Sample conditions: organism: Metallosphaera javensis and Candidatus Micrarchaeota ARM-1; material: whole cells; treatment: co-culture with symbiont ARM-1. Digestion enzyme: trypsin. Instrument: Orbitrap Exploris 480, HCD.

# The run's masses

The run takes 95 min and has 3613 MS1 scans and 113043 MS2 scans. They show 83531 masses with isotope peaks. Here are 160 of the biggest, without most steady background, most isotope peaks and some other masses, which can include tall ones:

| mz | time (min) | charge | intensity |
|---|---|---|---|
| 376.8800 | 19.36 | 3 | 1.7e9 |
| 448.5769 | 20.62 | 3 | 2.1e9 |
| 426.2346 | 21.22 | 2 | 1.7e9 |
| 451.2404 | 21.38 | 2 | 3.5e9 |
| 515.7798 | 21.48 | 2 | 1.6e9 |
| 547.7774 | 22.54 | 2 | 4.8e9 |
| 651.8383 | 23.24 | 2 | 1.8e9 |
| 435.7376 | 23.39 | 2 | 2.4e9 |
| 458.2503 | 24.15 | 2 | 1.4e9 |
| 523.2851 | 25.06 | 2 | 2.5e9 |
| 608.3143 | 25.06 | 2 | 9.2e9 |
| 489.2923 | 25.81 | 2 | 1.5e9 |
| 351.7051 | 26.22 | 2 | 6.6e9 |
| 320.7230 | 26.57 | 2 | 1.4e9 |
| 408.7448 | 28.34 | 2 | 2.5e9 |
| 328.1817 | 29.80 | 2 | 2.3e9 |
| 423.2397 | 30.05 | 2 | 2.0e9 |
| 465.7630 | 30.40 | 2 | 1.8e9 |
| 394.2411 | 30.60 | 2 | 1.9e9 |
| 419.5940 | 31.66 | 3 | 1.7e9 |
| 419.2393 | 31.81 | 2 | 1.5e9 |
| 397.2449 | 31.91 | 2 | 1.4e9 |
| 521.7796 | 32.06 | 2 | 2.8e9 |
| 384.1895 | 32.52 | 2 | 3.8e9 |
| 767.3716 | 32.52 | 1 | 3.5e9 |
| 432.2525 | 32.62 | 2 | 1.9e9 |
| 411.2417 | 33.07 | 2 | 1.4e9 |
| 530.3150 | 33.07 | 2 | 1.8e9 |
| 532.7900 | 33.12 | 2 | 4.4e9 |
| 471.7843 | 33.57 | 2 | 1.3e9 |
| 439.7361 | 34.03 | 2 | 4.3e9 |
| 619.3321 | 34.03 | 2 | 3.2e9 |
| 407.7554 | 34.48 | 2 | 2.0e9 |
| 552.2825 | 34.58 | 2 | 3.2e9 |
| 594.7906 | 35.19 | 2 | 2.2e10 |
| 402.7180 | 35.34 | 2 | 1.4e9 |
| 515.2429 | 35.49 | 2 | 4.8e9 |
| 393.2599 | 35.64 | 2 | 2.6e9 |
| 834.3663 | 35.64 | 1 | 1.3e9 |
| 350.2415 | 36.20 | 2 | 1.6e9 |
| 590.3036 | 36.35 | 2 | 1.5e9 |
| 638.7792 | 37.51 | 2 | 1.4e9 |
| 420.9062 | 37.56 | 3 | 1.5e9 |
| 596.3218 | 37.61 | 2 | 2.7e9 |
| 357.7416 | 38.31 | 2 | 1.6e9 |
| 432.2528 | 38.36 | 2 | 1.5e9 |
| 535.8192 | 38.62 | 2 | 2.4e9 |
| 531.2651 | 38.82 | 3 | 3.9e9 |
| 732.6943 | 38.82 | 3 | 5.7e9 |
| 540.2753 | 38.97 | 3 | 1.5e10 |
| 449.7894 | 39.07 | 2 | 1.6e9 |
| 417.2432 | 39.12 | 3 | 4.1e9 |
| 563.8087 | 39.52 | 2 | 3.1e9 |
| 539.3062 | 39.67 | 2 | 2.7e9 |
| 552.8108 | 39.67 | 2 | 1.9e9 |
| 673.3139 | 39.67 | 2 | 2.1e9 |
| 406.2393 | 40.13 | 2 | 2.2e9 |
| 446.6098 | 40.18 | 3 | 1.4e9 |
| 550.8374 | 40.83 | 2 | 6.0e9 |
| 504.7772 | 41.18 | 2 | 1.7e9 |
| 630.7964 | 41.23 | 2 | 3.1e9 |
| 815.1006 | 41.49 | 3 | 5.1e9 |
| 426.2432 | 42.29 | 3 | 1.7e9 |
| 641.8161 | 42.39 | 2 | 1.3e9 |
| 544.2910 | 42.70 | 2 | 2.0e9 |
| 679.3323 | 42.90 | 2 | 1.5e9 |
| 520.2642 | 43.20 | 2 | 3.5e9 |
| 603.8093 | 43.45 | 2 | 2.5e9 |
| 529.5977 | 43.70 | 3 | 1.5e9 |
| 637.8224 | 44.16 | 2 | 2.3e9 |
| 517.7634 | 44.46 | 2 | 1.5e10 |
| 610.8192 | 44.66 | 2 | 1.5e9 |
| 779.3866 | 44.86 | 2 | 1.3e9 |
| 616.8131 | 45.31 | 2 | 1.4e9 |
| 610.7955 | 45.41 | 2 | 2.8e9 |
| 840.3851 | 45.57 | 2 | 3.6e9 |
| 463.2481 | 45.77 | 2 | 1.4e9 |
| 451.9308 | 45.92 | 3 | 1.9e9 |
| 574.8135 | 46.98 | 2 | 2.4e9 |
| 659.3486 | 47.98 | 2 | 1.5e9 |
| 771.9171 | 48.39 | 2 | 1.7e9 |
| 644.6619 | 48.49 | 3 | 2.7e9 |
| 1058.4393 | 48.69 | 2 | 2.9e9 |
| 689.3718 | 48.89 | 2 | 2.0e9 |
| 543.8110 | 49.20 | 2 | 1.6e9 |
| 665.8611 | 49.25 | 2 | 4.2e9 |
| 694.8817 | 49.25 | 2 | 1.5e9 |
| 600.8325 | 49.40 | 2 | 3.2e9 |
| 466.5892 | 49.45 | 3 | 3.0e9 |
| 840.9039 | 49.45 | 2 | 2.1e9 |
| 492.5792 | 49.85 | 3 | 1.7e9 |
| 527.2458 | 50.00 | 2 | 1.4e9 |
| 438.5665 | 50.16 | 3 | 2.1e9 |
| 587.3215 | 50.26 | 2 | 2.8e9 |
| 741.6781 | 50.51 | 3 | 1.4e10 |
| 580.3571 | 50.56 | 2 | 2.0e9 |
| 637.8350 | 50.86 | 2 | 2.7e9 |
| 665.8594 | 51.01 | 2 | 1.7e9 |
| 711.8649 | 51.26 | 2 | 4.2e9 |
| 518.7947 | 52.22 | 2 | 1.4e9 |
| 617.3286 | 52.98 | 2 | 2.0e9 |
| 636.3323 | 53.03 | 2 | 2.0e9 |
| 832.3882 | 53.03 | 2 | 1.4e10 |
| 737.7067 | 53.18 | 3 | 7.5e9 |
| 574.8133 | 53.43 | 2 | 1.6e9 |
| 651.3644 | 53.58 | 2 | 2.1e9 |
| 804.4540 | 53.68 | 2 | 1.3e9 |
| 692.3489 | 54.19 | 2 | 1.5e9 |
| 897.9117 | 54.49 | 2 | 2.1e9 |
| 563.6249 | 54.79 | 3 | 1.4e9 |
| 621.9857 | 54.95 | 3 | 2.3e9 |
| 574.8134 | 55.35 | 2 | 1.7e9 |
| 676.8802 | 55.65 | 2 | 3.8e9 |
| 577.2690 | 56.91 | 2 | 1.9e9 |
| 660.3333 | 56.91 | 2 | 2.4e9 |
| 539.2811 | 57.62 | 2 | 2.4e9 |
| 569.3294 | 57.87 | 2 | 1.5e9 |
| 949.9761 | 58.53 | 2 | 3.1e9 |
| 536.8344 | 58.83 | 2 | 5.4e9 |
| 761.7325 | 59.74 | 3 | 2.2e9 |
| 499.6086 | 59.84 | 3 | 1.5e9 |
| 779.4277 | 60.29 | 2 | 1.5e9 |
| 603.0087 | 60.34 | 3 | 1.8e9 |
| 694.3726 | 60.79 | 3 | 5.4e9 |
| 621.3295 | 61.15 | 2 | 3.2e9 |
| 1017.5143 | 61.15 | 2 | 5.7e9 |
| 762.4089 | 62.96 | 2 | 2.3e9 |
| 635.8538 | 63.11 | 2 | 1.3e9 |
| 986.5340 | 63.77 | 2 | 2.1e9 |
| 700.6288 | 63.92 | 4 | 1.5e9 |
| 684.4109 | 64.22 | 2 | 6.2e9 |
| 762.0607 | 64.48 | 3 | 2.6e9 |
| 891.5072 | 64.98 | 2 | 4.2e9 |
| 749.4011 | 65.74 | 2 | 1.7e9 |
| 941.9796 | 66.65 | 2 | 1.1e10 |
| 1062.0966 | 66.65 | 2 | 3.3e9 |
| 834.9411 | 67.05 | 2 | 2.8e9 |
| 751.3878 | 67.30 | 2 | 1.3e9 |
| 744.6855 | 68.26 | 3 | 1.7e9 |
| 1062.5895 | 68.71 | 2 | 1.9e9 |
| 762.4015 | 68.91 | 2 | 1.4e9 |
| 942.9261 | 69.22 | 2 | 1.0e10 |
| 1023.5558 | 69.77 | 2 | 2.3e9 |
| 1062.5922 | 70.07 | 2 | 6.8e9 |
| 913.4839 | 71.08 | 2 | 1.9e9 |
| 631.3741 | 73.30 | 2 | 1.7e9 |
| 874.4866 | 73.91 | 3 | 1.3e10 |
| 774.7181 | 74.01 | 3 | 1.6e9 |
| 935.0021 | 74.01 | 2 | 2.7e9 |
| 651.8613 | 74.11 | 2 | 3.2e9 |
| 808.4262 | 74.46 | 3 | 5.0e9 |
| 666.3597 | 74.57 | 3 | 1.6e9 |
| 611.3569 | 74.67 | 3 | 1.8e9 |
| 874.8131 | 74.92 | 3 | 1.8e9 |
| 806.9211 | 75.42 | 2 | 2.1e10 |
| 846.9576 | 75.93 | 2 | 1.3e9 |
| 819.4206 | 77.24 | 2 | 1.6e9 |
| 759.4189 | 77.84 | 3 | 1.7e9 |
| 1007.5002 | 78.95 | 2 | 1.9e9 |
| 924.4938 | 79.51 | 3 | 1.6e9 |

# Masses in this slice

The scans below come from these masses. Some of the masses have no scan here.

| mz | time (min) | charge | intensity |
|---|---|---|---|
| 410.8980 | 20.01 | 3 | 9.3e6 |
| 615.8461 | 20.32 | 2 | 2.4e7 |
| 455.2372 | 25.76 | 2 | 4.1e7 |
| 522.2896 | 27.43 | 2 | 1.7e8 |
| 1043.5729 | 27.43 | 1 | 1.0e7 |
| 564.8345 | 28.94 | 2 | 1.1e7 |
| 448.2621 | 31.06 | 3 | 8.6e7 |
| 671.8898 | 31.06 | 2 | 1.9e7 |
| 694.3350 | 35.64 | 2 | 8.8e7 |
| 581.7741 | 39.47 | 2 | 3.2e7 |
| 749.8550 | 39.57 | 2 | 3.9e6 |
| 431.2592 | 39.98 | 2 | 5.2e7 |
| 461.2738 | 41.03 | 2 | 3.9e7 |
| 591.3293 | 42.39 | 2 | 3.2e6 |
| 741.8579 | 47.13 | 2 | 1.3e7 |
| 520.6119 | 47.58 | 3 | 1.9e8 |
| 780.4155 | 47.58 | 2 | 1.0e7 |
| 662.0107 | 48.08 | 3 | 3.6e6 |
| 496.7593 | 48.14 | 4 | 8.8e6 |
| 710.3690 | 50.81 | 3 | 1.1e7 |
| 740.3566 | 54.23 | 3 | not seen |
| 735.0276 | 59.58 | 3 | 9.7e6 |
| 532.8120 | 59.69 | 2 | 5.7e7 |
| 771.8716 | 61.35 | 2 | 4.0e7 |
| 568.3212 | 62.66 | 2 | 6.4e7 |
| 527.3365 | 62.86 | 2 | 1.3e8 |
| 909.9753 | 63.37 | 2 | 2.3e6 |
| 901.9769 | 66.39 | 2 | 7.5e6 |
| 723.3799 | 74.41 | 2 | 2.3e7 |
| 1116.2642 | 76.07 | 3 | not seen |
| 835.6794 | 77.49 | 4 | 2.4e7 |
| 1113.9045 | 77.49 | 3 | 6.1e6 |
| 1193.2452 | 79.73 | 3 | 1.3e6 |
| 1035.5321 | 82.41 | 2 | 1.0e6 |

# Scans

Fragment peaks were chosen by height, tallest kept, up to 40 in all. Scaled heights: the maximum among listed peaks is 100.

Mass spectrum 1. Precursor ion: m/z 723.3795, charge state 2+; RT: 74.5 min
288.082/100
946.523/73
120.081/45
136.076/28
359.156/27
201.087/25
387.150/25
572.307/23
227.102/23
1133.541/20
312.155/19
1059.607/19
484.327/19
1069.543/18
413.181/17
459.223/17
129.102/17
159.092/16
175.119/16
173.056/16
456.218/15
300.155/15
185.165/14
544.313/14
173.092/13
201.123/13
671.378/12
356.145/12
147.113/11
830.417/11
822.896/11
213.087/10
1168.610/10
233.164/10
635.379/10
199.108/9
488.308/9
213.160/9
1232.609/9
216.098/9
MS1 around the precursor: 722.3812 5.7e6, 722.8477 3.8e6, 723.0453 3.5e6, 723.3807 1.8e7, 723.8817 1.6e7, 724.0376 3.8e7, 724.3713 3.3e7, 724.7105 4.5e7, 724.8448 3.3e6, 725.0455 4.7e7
What each peak is:
ion	m/z
b3	288.082
y8	946.523
immonium F	120.081
a4	359.156
b4	387.150
int PDVFL	572.307
int PDV	312.155
y9	1059.607
int PDVF	459.223
y1-H2O	129.102
b2	173.056
int PDVFLV	671.378
y1	147.113
y5	635.379
y4	488.308
Best match: DGDVLPDVFLVEK (99%)

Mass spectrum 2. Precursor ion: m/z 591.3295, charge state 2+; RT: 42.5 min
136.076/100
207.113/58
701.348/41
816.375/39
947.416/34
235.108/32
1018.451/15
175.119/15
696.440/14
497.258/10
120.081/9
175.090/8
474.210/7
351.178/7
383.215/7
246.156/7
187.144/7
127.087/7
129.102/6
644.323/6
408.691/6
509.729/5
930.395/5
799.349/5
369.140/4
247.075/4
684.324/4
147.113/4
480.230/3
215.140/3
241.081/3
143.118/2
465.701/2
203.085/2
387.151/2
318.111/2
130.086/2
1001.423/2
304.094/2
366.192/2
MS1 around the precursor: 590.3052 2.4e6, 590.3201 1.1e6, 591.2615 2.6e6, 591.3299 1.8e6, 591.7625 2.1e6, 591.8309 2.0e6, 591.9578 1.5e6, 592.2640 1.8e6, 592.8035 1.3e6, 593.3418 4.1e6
What each peak is:
ion	m/z
y1	175.119
y6	696.440
b3-H2O	369.140
b2-H2O	241.081
b3	387.151
Best match: EEQVPLITPR (90%)

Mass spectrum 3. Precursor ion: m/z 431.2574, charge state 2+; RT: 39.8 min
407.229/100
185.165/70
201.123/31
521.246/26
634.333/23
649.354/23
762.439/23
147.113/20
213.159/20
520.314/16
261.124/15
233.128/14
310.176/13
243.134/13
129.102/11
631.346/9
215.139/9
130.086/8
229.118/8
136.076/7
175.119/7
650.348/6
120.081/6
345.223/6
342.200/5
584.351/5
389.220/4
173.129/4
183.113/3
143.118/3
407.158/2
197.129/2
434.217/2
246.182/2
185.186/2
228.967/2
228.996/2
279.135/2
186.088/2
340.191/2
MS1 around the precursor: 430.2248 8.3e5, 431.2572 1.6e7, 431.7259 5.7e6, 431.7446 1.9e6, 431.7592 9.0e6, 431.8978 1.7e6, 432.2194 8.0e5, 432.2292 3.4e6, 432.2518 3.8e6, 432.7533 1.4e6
What each peak is:
ion	m/z
y3	407.229
a2	185.165
y5	649.354
y6	762.439
y1	147.113
b2	213.159
y4	520.314
int LM(ox)	261.124
int LM(ox)-CO	233.128
int IE	243.134
y1-H2O	129.102
y5-H2O	631.346
int IE-CO	215.139
y1-NH3	130.086
b3	342.200
y3-H2O	389.220
Best match: VIELM(ox)IK (75%)

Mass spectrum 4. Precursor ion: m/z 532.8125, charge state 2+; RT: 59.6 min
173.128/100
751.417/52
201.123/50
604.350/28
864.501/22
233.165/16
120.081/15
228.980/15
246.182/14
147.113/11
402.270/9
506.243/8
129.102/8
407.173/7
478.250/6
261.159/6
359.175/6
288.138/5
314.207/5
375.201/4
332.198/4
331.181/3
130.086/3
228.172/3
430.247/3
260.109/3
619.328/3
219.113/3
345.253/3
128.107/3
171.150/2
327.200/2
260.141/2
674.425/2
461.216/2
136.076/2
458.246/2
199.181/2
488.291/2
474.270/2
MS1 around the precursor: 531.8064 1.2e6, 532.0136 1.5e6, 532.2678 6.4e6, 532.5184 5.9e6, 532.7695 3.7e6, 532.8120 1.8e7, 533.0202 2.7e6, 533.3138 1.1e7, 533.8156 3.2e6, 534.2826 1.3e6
What each peak is:
ion	m/z
a2	173.128
y7	751.417
b2	201.123
y6	604.350
y8	864.501
int IF-CO	233.165
immonium F	120.081
y2	246.182
y1	147.113
y4	402.270
y1-H2O	129.102
int FAMG	407.173
int IF	261.159
int AMGV	359.175
int MGV	288.138
b3	314.207
int IFA	332.198
y1-NH3	130.086
y2-H2O	228.172
int FA	219.113
y3	345.253
Best match: SLIFAMGVVK (99%)

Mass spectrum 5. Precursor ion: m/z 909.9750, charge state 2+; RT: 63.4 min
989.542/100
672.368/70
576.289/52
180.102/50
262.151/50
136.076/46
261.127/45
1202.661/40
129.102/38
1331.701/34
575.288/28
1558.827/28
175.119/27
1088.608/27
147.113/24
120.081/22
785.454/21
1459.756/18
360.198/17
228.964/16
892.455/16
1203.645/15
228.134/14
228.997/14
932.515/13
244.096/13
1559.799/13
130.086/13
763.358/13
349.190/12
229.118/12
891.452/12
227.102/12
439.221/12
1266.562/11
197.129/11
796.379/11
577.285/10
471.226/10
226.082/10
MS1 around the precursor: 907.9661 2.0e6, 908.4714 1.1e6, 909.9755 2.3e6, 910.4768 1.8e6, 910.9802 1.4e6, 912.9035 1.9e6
What each peak is:
ion	m/z
y9	989.542
y6	672.368
y2	262.151
b2	261.127
y11	1202.661
y12	1331.701
y14	1558.827
y1	175.119
y10	1088.608
immonium F	120.081
y7	785.454
y13	1459.756
b3	360.198
int VQ	228.134
y8	932.515
b2-CH4SO	197.129
b4-NH3	471.226
Best match: IM(ox)VQENVGFLPVVDSR (99%)

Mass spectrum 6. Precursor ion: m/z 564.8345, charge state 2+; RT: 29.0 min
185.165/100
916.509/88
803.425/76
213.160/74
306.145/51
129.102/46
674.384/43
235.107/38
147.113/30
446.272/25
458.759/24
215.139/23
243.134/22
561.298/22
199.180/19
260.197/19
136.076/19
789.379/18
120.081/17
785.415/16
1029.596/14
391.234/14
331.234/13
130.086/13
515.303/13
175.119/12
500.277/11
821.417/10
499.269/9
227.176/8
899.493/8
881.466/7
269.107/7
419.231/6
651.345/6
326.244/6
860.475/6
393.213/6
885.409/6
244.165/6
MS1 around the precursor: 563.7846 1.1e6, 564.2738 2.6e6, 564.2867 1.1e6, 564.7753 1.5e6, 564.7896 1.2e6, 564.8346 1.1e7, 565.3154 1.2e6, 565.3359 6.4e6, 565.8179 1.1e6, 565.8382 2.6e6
What each peak is: no assignments
Best match: no reliable match

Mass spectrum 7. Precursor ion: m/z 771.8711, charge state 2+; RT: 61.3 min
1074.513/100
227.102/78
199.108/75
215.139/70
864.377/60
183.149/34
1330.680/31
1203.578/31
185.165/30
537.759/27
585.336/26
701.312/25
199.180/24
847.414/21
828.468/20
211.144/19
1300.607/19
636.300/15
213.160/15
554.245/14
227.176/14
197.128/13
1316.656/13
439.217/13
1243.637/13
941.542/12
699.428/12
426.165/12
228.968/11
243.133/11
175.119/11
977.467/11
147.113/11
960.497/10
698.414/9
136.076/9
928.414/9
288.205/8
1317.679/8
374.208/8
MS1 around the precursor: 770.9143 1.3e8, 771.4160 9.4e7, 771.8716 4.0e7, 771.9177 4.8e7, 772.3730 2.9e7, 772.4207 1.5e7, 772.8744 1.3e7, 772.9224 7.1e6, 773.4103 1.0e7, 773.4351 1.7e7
What each peak is:
ion	m/z
y8	1074.513
int PE	227.102
int PE-CO	199.108
a2	215.139
y6	864.377
int LP-CO	183.149
y8(2+)	537.759
y5	701.312
int LP	211.144
y10	1300.607
int PIYFD	636.300
y4	554.245
y3	439.217
int YFD	426.165
b2	243.133
y7	977.467
y1	147.113
immonium Y	136.076
int PIY	374.208
Best match: ELPEPIYFDYEK (99%)

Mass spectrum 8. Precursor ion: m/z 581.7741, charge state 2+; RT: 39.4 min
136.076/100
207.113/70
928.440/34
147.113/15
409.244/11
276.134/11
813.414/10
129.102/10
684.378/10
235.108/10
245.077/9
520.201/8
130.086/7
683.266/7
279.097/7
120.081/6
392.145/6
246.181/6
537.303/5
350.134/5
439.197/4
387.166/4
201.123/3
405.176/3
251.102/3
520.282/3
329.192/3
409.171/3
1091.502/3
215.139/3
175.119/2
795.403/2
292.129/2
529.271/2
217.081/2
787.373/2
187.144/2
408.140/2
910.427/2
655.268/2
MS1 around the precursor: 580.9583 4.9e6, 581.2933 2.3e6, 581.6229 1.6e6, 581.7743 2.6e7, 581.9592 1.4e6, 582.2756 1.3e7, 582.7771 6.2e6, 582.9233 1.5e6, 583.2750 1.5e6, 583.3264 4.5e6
What each peak is:
ion	m/z
immonium Y	136.076
a2	207.113
y7	928.440
y1	147.113
y3	409.244
int FQ	276.134
y6	813.414
y1-H2O	129.102
b2	235.108
int DE	245.077
int DEFQ	520.201
y1-NH3	130.086
int YD	279.097
immonium F	120.081
int DEF	392.145
y2	246.181
y4	537.303
b3	350.134
int FQY	439.197
int EFQ-H2O	387.166
int EFQ	405.176
int YD-CO	251.102
y8	1091.502
y6-H2O	795.403
int QY	292.129
int DE-CO	217.081
int YDE	408.140
y7-H2O	910.427
Best match: AYDEFQYVK (99%)

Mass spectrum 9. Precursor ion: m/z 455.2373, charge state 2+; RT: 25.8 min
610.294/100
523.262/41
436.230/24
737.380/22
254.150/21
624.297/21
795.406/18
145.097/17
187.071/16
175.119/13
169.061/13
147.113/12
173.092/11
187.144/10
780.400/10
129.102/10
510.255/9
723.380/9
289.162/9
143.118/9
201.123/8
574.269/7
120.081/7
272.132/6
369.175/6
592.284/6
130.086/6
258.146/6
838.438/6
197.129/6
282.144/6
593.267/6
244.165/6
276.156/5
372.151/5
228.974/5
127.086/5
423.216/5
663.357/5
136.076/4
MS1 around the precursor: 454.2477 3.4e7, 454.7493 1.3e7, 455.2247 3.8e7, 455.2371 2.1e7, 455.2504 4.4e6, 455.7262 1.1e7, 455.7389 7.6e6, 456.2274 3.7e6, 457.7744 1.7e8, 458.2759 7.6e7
What each peak is:
ion	m/z
y6	737.380
y5	624.297
a2	145.097
y1	147.113
b2	173.092
y1-H2O	129.102
y4	510.255
immonium F	120.081
y1-NH3	130.086
y2-H2O	258.146
y7	838.438
y2	276.156
Best match: ATLNSFEK (99%)

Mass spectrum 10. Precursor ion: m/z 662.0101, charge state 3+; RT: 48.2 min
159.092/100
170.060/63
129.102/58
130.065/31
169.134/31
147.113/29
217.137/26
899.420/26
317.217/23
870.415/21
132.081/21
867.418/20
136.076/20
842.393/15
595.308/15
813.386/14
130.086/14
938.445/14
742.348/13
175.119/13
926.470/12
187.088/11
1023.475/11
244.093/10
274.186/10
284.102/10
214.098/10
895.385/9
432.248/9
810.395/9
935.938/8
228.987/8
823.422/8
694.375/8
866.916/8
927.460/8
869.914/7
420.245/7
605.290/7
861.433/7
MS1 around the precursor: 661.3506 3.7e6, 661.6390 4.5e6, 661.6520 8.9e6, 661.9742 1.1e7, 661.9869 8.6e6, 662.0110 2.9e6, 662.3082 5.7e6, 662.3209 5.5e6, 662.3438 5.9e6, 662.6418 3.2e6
What each peak is:
ion	m/z
y15-NH3(2+)	870.415
y7	813.386
y6	742.348
y1	175.119
y8	926.470
b8-H2O	927.460
y5	605.290
Best match: VKDQMLETILAHEDVSR (90%)

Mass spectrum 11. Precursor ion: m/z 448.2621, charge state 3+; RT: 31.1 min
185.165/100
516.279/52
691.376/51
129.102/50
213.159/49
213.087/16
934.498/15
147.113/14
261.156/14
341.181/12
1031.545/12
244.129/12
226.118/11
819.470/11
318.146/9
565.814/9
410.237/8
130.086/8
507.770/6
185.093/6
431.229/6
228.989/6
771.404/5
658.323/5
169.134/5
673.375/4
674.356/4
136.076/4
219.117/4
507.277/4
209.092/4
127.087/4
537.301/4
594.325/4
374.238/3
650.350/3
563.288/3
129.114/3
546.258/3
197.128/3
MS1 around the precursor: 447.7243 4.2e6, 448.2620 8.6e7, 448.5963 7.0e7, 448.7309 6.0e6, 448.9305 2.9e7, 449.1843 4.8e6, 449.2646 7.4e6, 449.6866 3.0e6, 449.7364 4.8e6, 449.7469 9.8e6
What each peak is:
ion	m/z
a2	185.165
y9(2+)	516.279
y6	691.376
y1-H2O	129.102
b2	213.159
int PD	213.087
y8	934.498
y1	147.113
y2	261.156
int PDK	341.181
y9	1031.545
y2-NH3	244.129
y7	819.470
int PGY	318.146
y10(2+)	565.814
y7(2+)	410.237
y1-NH3	130.086
y9-NH3(2+)	507.770
int PD-CO	185.093
int PGYL	431.229
int VP-CO	169.134
y6-NH3	674.356
immonium Y	136.076
y9-H2O(2+)	507.277
y4	537.301
y5	594.325
y3	374.238
int VP	197.128
Best match: VIVPDKPGYLNK (99%)

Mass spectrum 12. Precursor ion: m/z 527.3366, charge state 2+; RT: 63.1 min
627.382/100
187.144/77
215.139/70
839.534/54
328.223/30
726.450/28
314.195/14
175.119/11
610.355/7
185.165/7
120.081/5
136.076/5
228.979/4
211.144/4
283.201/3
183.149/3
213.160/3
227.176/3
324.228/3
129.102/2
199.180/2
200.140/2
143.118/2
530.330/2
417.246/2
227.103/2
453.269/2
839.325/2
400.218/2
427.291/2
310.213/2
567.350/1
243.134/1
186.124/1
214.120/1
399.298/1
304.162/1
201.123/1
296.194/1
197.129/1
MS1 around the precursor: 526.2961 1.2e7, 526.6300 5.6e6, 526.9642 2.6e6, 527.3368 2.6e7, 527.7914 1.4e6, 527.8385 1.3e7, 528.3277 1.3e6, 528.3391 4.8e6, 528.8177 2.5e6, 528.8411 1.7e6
What each peak is:
ion	m/z
y5	627.382
a2	187.144
b2	215.139
y7	839.534
b3	328.223
y6	726.450
y5(2+)	314.195
y1	175.119
y5-NH3	610.355
int LV-CO	185.165
int PL	211.144
int PL-CO	183.149
int LV	213.160
int LL	227.176
int PLL	324.228
int LL-CO	199.180
y4	530.330
y3	417.246
int PLLE	453.269
y3-NH3	400.218
b4	427.291
b3-H2O	310.213
int LE	243.134
a4	399.298
y2	304.162
b2-H2O	197.129
Best match: TLLVPLLER (99%)

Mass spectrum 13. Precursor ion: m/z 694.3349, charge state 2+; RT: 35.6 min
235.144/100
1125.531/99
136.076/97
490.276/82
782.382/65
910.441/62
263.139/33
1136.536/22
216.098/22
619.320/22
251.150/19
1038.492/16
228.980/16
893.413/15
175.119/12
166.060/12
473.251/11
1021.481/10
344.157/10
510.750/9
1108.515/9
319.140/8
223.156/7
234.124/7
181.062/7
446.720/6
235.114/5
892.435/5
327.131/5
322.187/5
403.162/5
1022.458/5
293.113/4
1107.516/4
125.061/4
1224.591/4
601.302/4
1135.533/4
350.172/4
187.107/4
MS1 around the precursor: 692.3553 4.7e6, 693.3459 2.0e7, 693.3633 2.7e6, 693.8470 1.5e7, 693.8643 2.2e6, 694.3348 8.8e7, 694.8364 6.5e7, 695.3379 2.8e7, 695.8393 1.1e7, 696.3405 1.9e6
What each peak is:
ion	m/z
a2	235.144
y9	1125.531
immonium Y	136.076
y4	490.276
y6	782.382
y7	910.441
b2	263.139
int SQ	216.098
y5	619.320
y8	1038.492
y7-NH3	893.413
y1	175.119
y4-NH3	473.251
y8-NH3	1021.481
int SQQ	344.157
y8-H2O(2+)	510.750
y7-H2O(2+)	446.720
y7-H2O	892.435
y2	322.187
int YE	293.113
y9-H2O	1107.516
y10	1224.591
y5-H2O	601.302
b3	350.172
int VS	187.107
Best match: YVSQQYEPAFR (99%)

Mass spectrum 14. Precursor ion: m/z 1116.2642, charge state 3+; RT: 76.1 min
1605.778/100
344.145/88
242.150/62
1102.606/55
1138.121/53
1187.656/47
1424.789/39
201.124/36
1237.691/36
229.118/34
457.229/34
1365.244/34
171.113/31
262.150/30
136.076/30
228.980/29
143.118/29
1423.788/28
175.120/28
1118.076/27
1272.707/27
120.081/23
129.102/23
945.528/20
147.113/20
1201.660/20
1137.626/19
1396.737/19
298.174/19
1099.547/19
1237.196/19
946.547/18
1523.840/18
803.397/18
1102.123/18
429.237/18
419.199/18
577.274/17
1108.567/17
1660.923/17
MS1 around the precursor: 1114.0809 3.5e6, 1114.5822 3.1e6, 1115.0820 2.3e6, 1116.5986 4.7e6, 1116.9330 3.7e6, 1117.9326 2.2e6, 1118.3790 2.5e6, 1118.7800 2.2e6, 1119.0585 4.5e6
What each peak is:
ion	m/z
b3	344.145
y13 iso1	1424.789
a2	201.124
b2	229.118
b4	457.229
y13	1423.788
y1-H2O	129.102
y9	945.528
y1	147.113
y21(2+)	1137.626
int PVT	298.174
a4	429.237
int VTM(ox)A	419.199
Best match: DLDIVTM(ox)AVVAPTTLMHVHLLDVT(fo)VSSPVTK (10%); DLDIVTM(ox)AVVAPTTLMHVHLLDVTVSSPVT(fo)K (10%); DLDIVTM(ox)AVVAPTTLMHVHLLDVTVS(fo)SPVTK (5%); DLDIVTM(ox)AVVAPTTLMHVHLLDVTVSS(fo)PVTK (5%)

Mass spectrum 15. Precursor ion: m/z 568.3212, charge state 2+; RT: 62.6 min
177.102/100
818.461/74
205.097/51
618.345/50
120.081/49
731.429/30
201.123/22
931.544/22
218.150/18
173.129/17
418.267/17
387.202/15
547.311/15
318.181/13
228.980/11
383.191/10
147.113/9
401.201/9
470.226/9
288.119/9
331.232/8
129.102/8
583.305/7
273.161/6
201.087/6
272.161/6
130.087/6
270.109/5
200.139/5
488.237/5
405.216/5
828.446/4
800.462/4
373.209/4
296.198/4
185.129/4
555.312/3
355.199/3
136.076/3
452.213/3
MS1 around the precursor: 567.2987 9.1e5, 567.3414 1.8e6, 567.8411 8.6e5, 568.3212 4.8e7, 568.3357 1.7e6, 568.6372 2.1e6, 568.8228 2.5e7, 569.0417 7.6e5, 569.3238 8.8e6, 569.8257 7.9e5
What each peak is:
ion	m/z
a2	177.102
y8	818.461
b2	205.097
y6	618.345
immonium F	120.081
y7	731.429
y2-NH3	201.123
y9	931.544
y2	218.150
y4	418.267
b4-H2O	387.202
y5	547.311
b3	318.181
y1	147.113
int SIAE	401.201
int AES	288.119
y3	331.232
y1-H2O	129.102
int AE	201.087
int SIA	272.161
y1-NH3	130.087
int AES-H2O	270.109
y2-H2O	200.139
b4	405.216
int IA	185.129
Best match: GFLSIAESIAK (99%)

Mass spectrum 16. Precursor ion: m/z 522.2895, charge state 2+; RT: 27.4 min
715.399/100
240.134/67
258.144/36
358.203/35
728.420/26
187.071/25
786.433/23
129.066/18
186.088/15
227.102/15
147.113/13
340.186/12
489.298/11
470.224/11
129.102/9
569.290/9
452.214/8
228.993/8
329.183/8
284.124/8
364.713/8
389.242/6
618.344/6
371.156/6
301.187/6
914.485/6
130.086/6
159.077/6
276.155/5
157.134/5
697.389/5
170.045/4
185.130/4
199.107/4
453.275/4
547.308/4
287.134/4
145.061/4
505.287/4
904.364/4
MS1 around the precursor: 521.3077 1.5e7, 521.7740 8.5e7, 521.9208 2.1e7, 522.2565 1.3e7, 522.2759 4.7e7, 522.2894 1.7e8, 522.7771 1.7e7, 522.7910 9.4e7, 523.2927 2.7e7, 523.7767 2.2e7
What each peak is:
ion	m/z
y7	715.399
b3-H2O	240.134
b3	258.144
y7(2+)	358.203
int EG	187.071
y8	786.433
int PE	227.102
y1	147.113
y5	489.298
int PEGSV	470.224
y1-H2O	129.102
int PEGSVV	569.290
b4	329.183
int PEG	284.124
y6	618.344
int PEGS	371.156
a4	301.187
y1-NH3	130.086
int EG-CO	159.077
int LA-CO	157.134
y7-H2O	697.389
int LA	185.130
int PE-CO	199.107
b2	145.061
Best match: GSLAPEGSVVK (99%)

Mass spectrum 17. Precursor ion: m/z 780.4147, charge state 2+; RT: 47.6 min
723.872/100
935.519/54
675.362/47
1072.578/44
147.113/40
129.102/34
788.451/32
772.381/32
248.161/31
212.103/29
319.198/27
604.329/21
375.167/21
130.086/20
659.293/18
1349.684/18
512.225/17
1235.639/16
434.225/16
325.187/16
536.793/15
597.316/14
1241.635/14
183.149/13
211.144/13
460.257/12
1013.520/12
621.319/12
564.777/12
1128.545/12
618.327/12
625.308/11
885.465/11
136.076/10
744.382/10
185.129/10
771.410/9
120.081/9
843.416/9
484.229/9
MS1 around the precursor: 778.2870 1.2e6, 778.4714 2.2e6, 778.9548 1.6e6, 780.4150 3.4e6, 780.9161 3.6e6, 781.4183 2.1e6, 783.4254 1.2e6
What each peak is:
ion	m/z
y13(2+)	723.872
y9	935.519
y7	675.362
y10	1072.578
y1	147.113
y1-H2O	129.102
y8	788.451
b6	772.381
y2	248.161
int PN	212.103
y3	319.198
y6	604.329
int PNY	375.167
y1-NH3	130.086
int PNYHF	659.293
y12	1349.684
int PNYH	512.225
y11	1235.639
y4	434.225
b3	325.187
y10(2+)	536.793
a5	597.316
b11	1241.635
a2	183.149
b2	211.144
b9	1013.520
b11(2+)	621.319
y11(2+)	618.327
b5	625.308
b7	885.465
immonium Y	136.076
a6	744.382
int IA	185.129
prec-H2O(2+)	771.410
immonium F	120.081
Best match: IPNYHFIAGLDATK (99%)

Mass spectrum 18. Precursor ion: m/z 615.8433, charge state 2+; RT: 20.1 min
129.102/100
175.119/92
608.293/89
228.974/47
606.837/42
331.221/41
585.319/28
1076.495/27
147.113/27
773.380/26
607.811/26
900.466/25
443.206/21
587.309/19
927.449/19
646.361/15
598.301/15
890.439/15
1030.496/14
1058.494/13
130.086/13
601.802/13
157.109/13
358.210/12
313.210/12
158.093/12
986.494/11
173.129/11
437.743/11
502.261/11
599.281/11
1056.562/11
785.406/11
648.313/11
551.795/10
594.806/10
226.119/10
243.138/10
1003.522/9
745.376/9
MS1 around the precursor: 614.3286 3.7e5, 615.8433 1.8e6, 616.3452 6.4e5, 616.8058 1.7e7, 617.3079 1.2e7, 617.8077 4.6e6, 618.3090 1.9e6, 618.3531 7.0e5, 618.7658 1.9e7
What each peak is:
ion	m/z
y1	175.119
prec-H2O(2+)	606.837
y2	331.221
b5	585.319
b8	900.466
y5	646.361
y1-H2O	157.109
y2-H2O	313.210
y1-NH3	158.093
y8-NH3	986.494
y7(2+)	437.743
y8(2+)	502.261
b9	1056.562
y9(2+)	551.795
y8	1003.522
Best match: KVELDTVDRR (99%)

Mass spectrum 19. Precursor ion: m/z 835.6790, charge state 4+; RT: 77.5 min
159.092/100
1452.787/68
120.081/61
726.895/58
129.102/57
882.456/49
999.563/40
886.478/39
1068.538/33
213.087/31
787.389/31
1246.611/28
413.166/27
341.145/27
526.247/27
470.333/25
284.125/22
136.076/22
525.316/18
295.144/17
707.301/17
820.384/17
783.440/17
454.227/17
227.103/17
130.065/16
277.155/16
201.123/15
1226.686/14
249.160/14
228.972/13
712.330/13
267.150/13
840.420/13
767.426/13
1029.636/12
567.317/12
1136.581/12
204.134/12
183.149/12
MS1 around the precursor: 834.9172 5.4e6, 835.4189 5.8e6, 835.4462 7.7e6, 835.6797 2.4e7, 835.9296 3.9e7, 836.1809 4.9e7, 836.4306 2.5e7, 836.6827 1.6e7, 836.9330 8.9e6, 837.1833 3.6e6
What each peak is:
ion	m/z
immonium W	159.092
y13	1452.787
immonium F	120.081
y13(2+)	726.895
y1-H2O	129.102
b8	882.456
y9	999.563
y8	886.478
b9	1068.538
int PD	213.087
int PDAE	413.166
int PAIED	526.247
int PDA	284.125
y5	525.316
int FF	295.144
int PDAEFF	707.301
y14(2+)	783.440
int PE(me)NV	454.227
a2	201.123
int PAIEDW	712.330
int FF-CO	267.150
b7	767.426
int PE(me)NVL	567.317
y20(2+)	1136.581
y2	204.134
Best match: DLKPAIEDWPDAEFFLPE(me)NVLVFDHALGK (30%)

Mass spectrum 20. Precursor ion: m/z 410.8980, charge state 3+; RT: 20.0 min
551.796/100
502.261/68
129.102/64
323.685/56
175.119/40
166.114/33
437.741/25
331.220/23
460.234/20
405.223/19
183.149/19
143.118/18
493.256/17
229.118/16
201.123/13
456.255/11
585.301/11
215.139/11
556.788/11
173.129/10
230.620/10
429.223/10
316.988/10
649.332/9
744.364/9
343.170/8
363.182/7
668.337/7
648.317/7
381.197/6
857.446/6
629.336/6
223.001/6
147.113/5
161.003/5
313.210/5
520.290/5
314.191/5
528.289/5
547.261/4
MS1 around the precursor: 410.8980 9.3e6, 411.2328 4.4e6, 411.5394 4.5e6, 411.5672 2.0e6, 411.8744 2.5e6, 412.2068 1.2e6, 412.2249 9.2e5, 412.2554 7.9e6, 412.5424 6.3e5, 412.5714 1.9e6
Same neutral mass as scan 18, at another charge and at about the same time. The peaks in common include that scan's y1, y2, y7(2+), y8(2+) and y9(2+).
What each peak is:
ion	m/z
y9(2+)	551.796
y8(2+)	502.261
y5(2+)	323.685
y1	175.119
y2(2+)	166.114
y7(2+)	437.741
y2	331.220
prec-NH3(3+)	405.223
y8-H2O(2+)	493.256
int VE	229.118
int TV	201.123
int TV-CO	173.129
y3-NH3	429.223
y6-NH3	744.364
y6(2+)	381.197
y7-NH3	857.446
y5-NH3	629.336
y2-H2O	313.210
y2-NH3	314.191
y4-NH3	528.289
Best match: KVELDTVDRR (99%)

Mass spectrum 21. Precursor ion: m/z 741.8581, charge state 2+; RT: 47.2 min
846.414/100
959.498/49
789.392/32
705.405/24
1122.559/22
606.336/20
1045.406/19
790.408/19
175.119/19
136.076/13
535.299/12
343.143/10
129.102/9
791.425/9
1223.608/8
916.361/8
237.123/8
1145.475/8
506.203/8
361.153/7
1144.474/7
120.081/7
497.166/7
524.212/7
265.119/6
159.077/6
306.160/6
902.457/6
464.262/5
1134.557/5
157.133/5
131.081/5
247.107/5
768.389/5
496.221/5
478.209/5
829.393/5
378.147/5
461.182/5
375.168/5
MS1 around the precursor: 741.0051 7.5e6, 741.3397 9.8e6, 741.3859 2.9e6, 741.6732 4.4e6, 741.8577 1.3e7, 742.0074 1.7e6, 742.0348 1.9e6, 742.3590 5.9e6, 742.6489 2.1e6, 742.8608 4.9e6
What each peak is:
ion	m/z
y8	846.414
y9	959.498
y7	789.392
y10	1122.559
y1	175.119
immonium Y	136.076
b4-H2O	343.143
y11	1223.608
int TY-CO	237.123
b5-H2O	506.203
b4	361.153
b5	524.212
int TY	265.119
int SA	159.077
y2	306.160
int SA-CO	131.081
int TY-H2O	247.107
a5	496.221
y8-NH3	829.393
Best match: AGMTYIGPSAEVMR (99%)

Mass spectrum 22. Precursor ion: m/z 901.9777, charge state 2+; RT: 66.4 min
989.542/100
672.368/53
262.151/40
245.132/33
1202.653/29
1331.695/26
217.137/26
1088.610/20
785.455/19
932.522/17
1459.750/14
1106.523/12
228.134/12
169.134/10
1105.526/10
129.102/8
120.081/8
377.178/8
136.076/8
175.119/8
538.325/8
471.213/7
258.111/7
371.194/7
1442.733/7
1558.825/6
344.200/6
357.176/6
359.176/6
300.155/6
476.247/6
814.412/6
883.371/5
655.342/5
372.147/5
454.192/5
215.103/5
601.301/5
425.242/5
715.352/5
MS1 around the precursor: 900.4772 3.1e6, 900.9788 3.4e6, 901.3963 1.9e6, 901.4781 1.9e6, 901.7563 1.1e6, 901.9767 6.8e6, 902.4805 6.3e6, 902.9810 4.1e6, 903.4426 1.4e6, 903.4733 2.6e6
Against scan 5, this peptide measures about 15.99 Da lighter. The peaks in common include scan 5's y7, y8, y9, y10, y11, y12, y13 and y14. Shifted by that mass: scan 5's b2 to 245.132, b3 to 344.200.
What each peak is:
ion	m/z
y9	989.542
y6	672.368
y2	262.151
b2	245.132
y11	1202.653
y12	1331.695
a2	217.137
y10	1088.610
y7	785.455
y8	932.522
y13	1459.750
int VQ	228.134
immonium F	120.081
y3	377.178
y1	175.119
y13-NH3	1442.733
y14	1558.825
b3	344.200
int VQE	357.176
int MVQ	359.176
y4	476.247
b7	814.412
y6-NH3	655.342
int VD	215.103
b5	601.301
Best match: IMVQENVGFLPVVDSR (99%)

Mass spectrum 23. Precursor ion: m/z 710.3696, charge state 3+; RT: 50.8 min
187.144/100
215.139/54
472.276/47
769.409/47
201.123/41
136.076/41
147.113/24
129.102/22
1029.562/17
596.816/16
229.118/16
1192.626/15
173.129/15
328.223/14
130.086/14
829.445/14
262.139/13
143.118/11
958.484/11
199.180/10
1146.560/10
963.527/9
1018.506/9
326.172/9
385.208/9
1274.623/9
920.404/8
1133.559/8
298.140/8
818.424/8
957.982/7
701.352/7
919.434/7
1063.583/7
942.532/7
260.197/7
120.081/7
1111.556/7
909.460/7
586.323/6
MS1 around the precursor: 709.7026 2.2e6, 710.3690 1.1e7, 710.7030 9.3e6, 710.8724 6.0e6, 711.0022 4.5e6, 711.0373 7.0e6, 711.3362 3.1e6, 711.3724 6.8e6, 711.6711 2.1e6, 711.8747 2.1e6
What each peak is:
ion	m/z
a2	187.144
b2	215.139
y4	472.276
y7	769.409
int LD-CO	201.123
immonium Y	136.076
y1	147.113
y1-H2O	129.102
int LD	229.118
b3	328.223
y1-NH3	130.086
y2	262.139
y16(2+) iso1	958.484
int PLD	326.172
y7(2+)	385.208
y11	1274.623
b9	1133.559
int PAE	298.140
y16(2+)	957.982
y10	1111.556
Best match: TLLIYNHYDVQPAEPLDK (99%)

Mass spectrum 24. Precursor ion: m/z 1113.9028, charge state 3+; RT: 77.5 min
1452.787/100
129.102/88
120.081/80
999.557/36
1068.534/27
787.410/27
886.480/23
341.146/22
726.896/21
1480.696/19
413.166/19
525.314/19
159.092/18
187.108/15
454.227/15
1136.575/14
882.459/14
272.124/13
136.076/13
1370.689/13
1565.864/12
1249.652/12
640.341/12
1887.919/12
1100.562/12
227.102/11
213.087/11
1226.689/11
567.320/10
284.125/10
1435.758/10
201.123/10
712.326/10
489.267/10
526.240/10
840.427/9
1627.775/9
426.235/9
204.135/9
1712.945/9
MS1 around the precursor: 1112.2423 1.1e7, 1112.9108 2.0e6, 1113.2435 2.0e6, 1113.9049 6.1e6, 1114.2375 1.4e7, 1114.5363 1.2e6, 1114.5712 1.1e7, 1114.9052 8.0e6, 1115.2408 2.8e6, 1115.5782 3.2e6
What each peak is: no assignments
Best match: unidentified

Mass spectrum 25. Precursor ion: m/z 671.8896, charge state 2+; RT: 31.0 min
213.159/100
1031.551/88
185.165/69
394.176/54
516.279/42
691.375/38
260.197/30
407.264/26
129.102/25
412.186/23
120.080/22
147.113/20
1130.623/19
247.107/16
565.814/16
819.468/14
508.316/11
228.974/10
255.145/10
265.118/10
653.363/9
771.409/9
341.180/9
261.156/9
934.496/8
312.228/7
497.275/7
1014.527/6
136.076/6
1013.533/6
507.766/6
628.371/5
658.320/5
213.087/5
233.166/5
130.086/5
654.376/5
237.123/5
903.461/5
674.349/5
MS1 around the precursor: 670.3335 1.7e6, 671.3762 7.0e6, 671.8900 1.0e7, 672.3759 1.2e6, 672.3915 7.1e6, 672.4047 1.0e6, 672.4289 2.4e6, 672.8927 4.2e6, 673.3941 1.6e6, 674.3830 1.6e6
Same neutral mass as scan 11, in a different charge state and at about the same time. Shared peaks include scan 11's y1, y2, y6, y7, y8, y9, y9(2+) and y10(2+).
What each peak is:
ion	m/z
b2	213.159
y9	1031.551
a2	185.165
y9(2+)	516.279
y6	691.375
y1-H2O	129.102
y1	147.113
y10	1130.623
y10(2+)	565.814
y7	819.468
int PDK	341.180
y2	261.156
y8	934.496
b3	312.228
y9-NH3	1014.527
immonium Y	136.076
y9-H2O	1013.533
y9-NH3(2+)	507.766
int PDKPGY	658.320
int PD	213.087
y1-NH3	130.086
y6-NH3	674.349
Best match: VIVPDKPGYLNK (99%)

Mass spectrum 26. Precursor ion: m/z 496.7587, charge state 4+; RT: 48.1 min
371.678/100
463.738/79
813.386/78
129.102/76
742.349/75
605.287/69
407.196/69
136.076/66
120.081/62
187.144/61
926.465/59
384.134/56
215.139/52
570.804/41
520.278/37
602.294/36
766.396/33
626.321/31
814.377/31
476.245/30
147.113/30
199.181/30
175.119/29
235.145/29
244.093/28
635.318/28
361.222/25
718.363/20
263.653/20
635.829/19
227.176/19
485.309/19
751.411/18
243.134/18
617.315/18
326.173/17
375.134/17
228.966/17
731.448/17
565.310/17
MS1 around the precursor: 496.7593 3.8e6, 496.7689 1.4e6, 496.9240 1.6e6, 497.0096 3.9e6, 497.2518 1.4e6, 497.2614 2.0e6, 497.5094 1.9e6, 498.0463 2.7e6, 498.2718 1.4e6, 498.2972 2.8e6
The same neutral mass as scan 10, in a different charge state and at about the same time. Recurring here: that scan's y1, y5, y6, y7 and y8.
What each peak is:
ion	m/z
y6(2+)	371.678
y8(2+)	463.738
y7	813.386
y6	742.349
y5	605.287
y7(2+)	407.196
int TI-CO	187.144
y8	926.465
int TI	215.139
y10(2+)	570.804
y9(2+)	520.278
b5	602.294
y11-H2O(2+)	626.321
y4	476.245
int IL-CO	199.181
y1	175.119
int DQ	244.093
y11(2+)	635.318
y3	361.222
int IL	227.176
int LE	243.134
b3-NH3	326.173
int DQM	375.134
Best match: VKDQMLETILAHEDVSR (99%)

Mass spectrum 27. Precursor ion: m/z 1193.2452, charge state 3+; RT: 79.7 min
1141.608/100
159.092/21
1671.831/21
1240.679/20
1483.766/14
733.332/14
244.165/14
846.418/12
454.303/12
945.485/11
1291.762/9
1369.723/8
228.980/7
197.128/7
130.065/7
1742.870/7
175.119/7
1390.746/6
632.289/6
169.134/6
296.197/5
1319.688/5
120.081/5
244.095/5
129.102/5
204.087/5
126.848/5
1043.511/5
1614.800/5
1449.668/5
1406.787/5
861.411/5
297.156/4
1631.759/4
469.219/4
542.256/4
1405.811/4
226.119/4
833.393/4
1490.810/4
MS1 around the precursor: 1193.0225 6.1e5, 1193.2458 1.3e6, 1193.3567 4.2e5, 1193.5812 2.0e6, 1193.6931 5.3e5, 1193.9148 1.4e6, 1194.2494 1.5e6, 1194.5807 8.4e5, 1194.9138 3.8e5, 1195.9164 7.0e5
What each peak is:
ion	m/z
immonium W	159.092
y1	175.119
immonium F	120.081
b12-H2O	1043.511
b10	861.411
b4-H2O	297.156
y30(2+)	1631.759
b7-H2O	542.256
b3-H2O	226.119
Best match: AATATSGPGFSLMVEGMGWAGMN(deam)EVPVVITYYIR via the M+1 peak (60%)

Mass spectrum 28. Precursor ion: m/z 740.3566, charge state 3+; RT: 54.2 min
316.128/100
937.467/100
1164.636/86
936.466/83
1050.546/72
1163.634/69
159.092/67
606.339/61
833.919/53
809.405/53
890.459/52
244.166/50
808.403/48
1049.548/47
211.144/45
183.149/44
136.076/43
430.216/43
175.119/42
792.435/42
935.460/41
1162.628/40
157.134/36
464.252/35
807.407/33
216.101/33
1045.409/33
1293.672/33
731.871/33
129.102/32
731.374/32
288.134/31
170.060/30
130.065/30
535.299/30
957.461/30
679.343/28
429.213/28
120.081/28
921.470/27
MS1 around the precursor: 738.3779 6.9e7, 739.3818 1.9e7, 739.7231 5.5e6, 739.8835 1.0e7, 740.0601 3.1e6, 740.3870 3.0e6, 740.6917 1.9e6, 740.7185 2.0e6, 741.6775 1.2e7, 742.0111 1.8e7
What each peak is:
ion	m/z
immonium Y	136.076
y1	175.119
a2	157.134
y8	957.461
Best match: AIPGYETGVM(ox)NLNMLEHASR (55%)

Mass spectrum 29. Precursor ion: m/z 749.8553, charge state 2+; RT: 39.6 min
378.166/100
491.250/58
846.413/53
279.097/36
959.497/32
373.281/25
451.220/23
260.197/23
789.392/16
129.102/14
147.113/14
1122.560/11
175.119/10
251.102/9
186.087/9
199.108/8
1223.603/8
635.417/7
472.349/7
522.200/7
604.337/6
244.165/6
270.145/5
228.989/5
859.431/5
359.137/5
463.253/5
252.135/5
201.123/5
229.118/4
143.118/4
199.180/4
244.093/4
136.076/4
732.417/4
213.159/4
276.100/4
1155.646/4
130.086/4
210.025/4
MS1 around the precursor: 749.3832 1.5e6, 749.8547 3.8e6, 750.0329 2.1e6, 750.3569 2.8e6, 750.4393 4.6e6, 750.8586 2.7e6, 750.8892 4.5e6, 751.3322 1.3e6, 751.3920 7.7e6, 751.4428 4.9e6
Against scan 21, this peptide measures about 15.99 Da heavier. The peaks in common include that scan's y1, y7, y8, y9, y10 and y11.
What each peak is:
ion	m/z
y8	846.413
y9	959.497
y7	789.392
y10	1122.560
y1	175.119
y11	1223.603
b5-H2O	522.200
b4-H2O	359.137
immonium Y	136.076
b3	276.100
Best match: AGM(ox)TYIGPSAEVMR (90%)

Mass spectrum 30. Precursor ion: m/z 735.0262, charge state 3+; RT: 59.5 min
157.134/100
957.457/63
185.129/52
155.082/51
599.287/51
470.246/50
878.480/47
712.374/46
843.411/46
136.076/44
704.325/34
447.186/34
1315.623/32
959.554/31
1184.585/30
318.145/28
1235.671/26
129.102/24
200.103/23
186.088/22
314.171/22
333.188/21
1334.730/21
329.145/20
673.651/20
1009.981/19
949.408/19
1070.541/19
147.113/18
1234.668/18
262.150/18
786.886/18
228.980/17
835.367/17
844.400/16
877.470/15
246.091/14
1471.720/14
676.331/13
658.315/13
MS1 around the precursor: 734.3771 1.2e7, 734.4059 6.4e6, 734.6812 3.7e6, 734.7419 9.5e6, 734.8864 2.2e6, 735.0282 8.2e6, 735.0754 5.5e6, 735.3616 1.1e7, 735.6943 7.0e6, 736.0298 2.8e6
What each peak is:
ion	m/z
a2	157.134
y8	957.457
b2	185.129
int PG	155.082
y5	599.287
y4	470.246
y6	712.374
y7	843.411
immonium Y	136.076
int PGYE	447.186
y11	1315.623
y10	1184.585
int PGY	318.145
y3	333.188
y18(3+)	673.651
y18(2+)	1009.981
y9	1070.541
y2	262.150
y14(2+)	786.886
int MN	246.091
y13	1471.720
y11(2+)	658.315
Best match: AIPGYETGVMNLNMLEHASR (99%)

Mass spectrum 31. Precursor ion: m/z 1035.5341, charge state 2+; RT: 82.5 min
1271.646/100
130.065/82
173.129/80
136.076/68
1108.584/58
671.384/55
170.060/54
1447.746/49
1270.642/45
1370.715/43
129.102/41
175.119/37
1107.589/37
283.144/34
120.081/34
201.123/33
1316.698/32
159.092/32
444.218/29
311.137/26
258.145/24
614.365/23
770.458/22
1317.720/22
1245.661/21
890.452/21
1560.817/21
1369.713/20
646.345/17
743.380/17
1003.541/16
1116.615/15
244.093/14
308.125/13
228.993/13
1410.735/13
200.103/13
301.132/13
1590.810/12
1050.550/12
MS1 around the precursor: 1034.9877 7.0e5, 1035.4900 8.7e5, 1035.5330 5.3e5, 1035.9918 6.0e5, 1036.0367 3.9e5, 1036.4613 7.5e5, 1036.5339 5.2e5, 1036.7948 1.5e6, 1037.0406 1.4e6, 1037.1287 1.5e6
What each peak is:
ion	m/z
immonium Y	136.076
y12	1447.746
y1	175.119
a2	283.144
immonium F	120.081
y11	1316.698
immonium W	159.092
y4	444.218
b2	311.137
y10	1245.661
y7	890.452
y13	1560.817
y6	743.380
y8	1003.541
y9	1116.615
Best match: YFAQIMAELLFWLGPDR (99%)

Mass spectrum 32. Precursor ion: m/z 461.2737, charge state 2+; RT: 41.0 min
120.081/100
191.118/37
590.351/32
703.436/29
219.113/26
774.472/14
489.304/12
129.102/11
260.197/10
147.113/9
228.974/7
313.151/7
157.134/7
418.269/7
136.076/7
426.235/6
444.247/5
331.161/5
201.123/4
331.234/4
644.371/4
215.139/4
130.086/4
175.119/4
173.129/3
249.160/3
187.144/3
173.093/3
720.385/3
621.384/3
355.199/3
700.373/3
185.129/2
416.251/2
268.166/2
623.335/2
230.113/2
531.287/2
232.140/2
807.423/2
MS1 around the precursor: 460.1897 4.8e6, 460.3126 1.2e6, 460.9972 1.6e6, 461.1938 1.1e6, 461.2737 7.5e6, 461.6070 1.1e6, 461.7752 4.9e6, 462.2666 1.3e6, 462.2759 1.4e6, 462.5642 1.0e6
What each peak is:
ion	m/z
immonium F	120.081
a2	191.118
y6	590.351
y7	703.436
b2	219.113
y8	774.472
y5	489.304
y1-H2O	129.102
y2	260.197
y1	147.113
int AI-CO	157.134
y4	418.269
int TASA	331.161
y4-NH3(2+)	201.123
y3	331.234
int IT	215.139
y1-NH3	130.086
int IT-CO	187.144
int TA	173.093
int AI	185.129
int ASA	230.113
Best match: FAITASALK (99%)

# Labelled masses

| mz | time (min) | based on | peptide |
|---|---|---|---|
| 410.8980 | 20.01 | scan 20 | KVELDTVDRR |
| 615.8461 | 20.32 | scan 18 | KVELDTVDRR |
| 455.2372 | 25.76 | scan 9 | ATLNSFEK |
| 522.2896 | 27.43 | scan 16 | GSLAPEGSVVK |
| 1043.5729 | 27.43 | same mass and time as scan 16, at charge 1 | GSLAPEGSVVK |
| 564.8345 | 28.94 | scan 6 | not assigned |
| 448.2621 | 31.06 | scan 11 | VIVPDKPGYLNK |
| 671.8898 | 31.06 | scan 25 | VIVPDKPGYLNK |
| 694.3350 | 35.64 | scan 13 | YVSQQYEPAFR |
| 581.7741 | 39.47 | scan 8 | AYDEFQYVK |
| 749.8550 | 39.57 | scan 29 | AGM(ox)TYIGPSAEVMR |
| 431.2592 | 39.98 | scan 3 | VIELM(ox)IK (uncertain) |
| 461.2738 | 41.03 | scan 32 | FAITASALK |
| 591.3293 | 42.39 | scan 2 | EEQVPLITPR |
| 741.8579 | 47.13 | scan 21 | AGMTYIGPSAEVMR |
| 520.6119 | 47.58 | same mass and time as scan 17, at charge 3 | IPNYHFIAGLDATK |
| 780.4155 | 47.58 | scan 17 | IPNYHFIAGLDATK |
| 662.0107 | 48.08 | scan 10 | VKDQMLETILAHEDVSR |
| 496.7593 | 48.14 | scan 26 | VKDQMLETILAHEDVSR |
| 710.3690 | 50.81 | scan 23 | TLLIYNHYDVQPAEPLDK |
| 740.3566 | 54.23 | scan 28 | AIPGYETGVM(ox)NLNMLEHASR (uncertain) |
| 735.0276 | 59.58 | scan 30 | AIPGYETGVMNLNMLEHASR |
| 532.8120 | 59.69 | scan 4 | SLIFAMGVVK |
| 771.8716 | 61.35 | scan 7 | ELPEPIYFDYEK |
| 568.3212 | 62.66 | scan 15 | GFLSIAESIAK |
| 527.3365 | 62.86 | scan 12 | TLLVPLLER |
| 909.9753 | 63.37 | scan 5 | IM(ox)VQENVGFLPVVDSR |
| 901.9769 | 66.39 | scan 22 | IMVQENVGFLPVVDSR |
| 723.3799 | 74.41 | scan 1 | DGDVLPDVFLVEK |
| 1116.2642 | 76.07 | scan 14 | DLDIVTM(ox)AVVAPTTLMHVHLLDVT(fo)VSSPVTK (only a guess) |
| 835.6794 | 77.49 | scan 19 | DLKPAIEDWPDAEFFLPE(me)NVLVFDHALGK (only a guess) |
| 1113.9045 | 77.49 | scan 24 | not assigned |
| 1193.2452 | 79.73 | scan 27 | AATATSGPGFSLMVEGMGWAGMN(deam)EVPVVITYYIR via the M+1 peak (uncertain) |
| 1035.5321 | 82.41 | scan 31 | YFAQIMAELLFWLGPDR |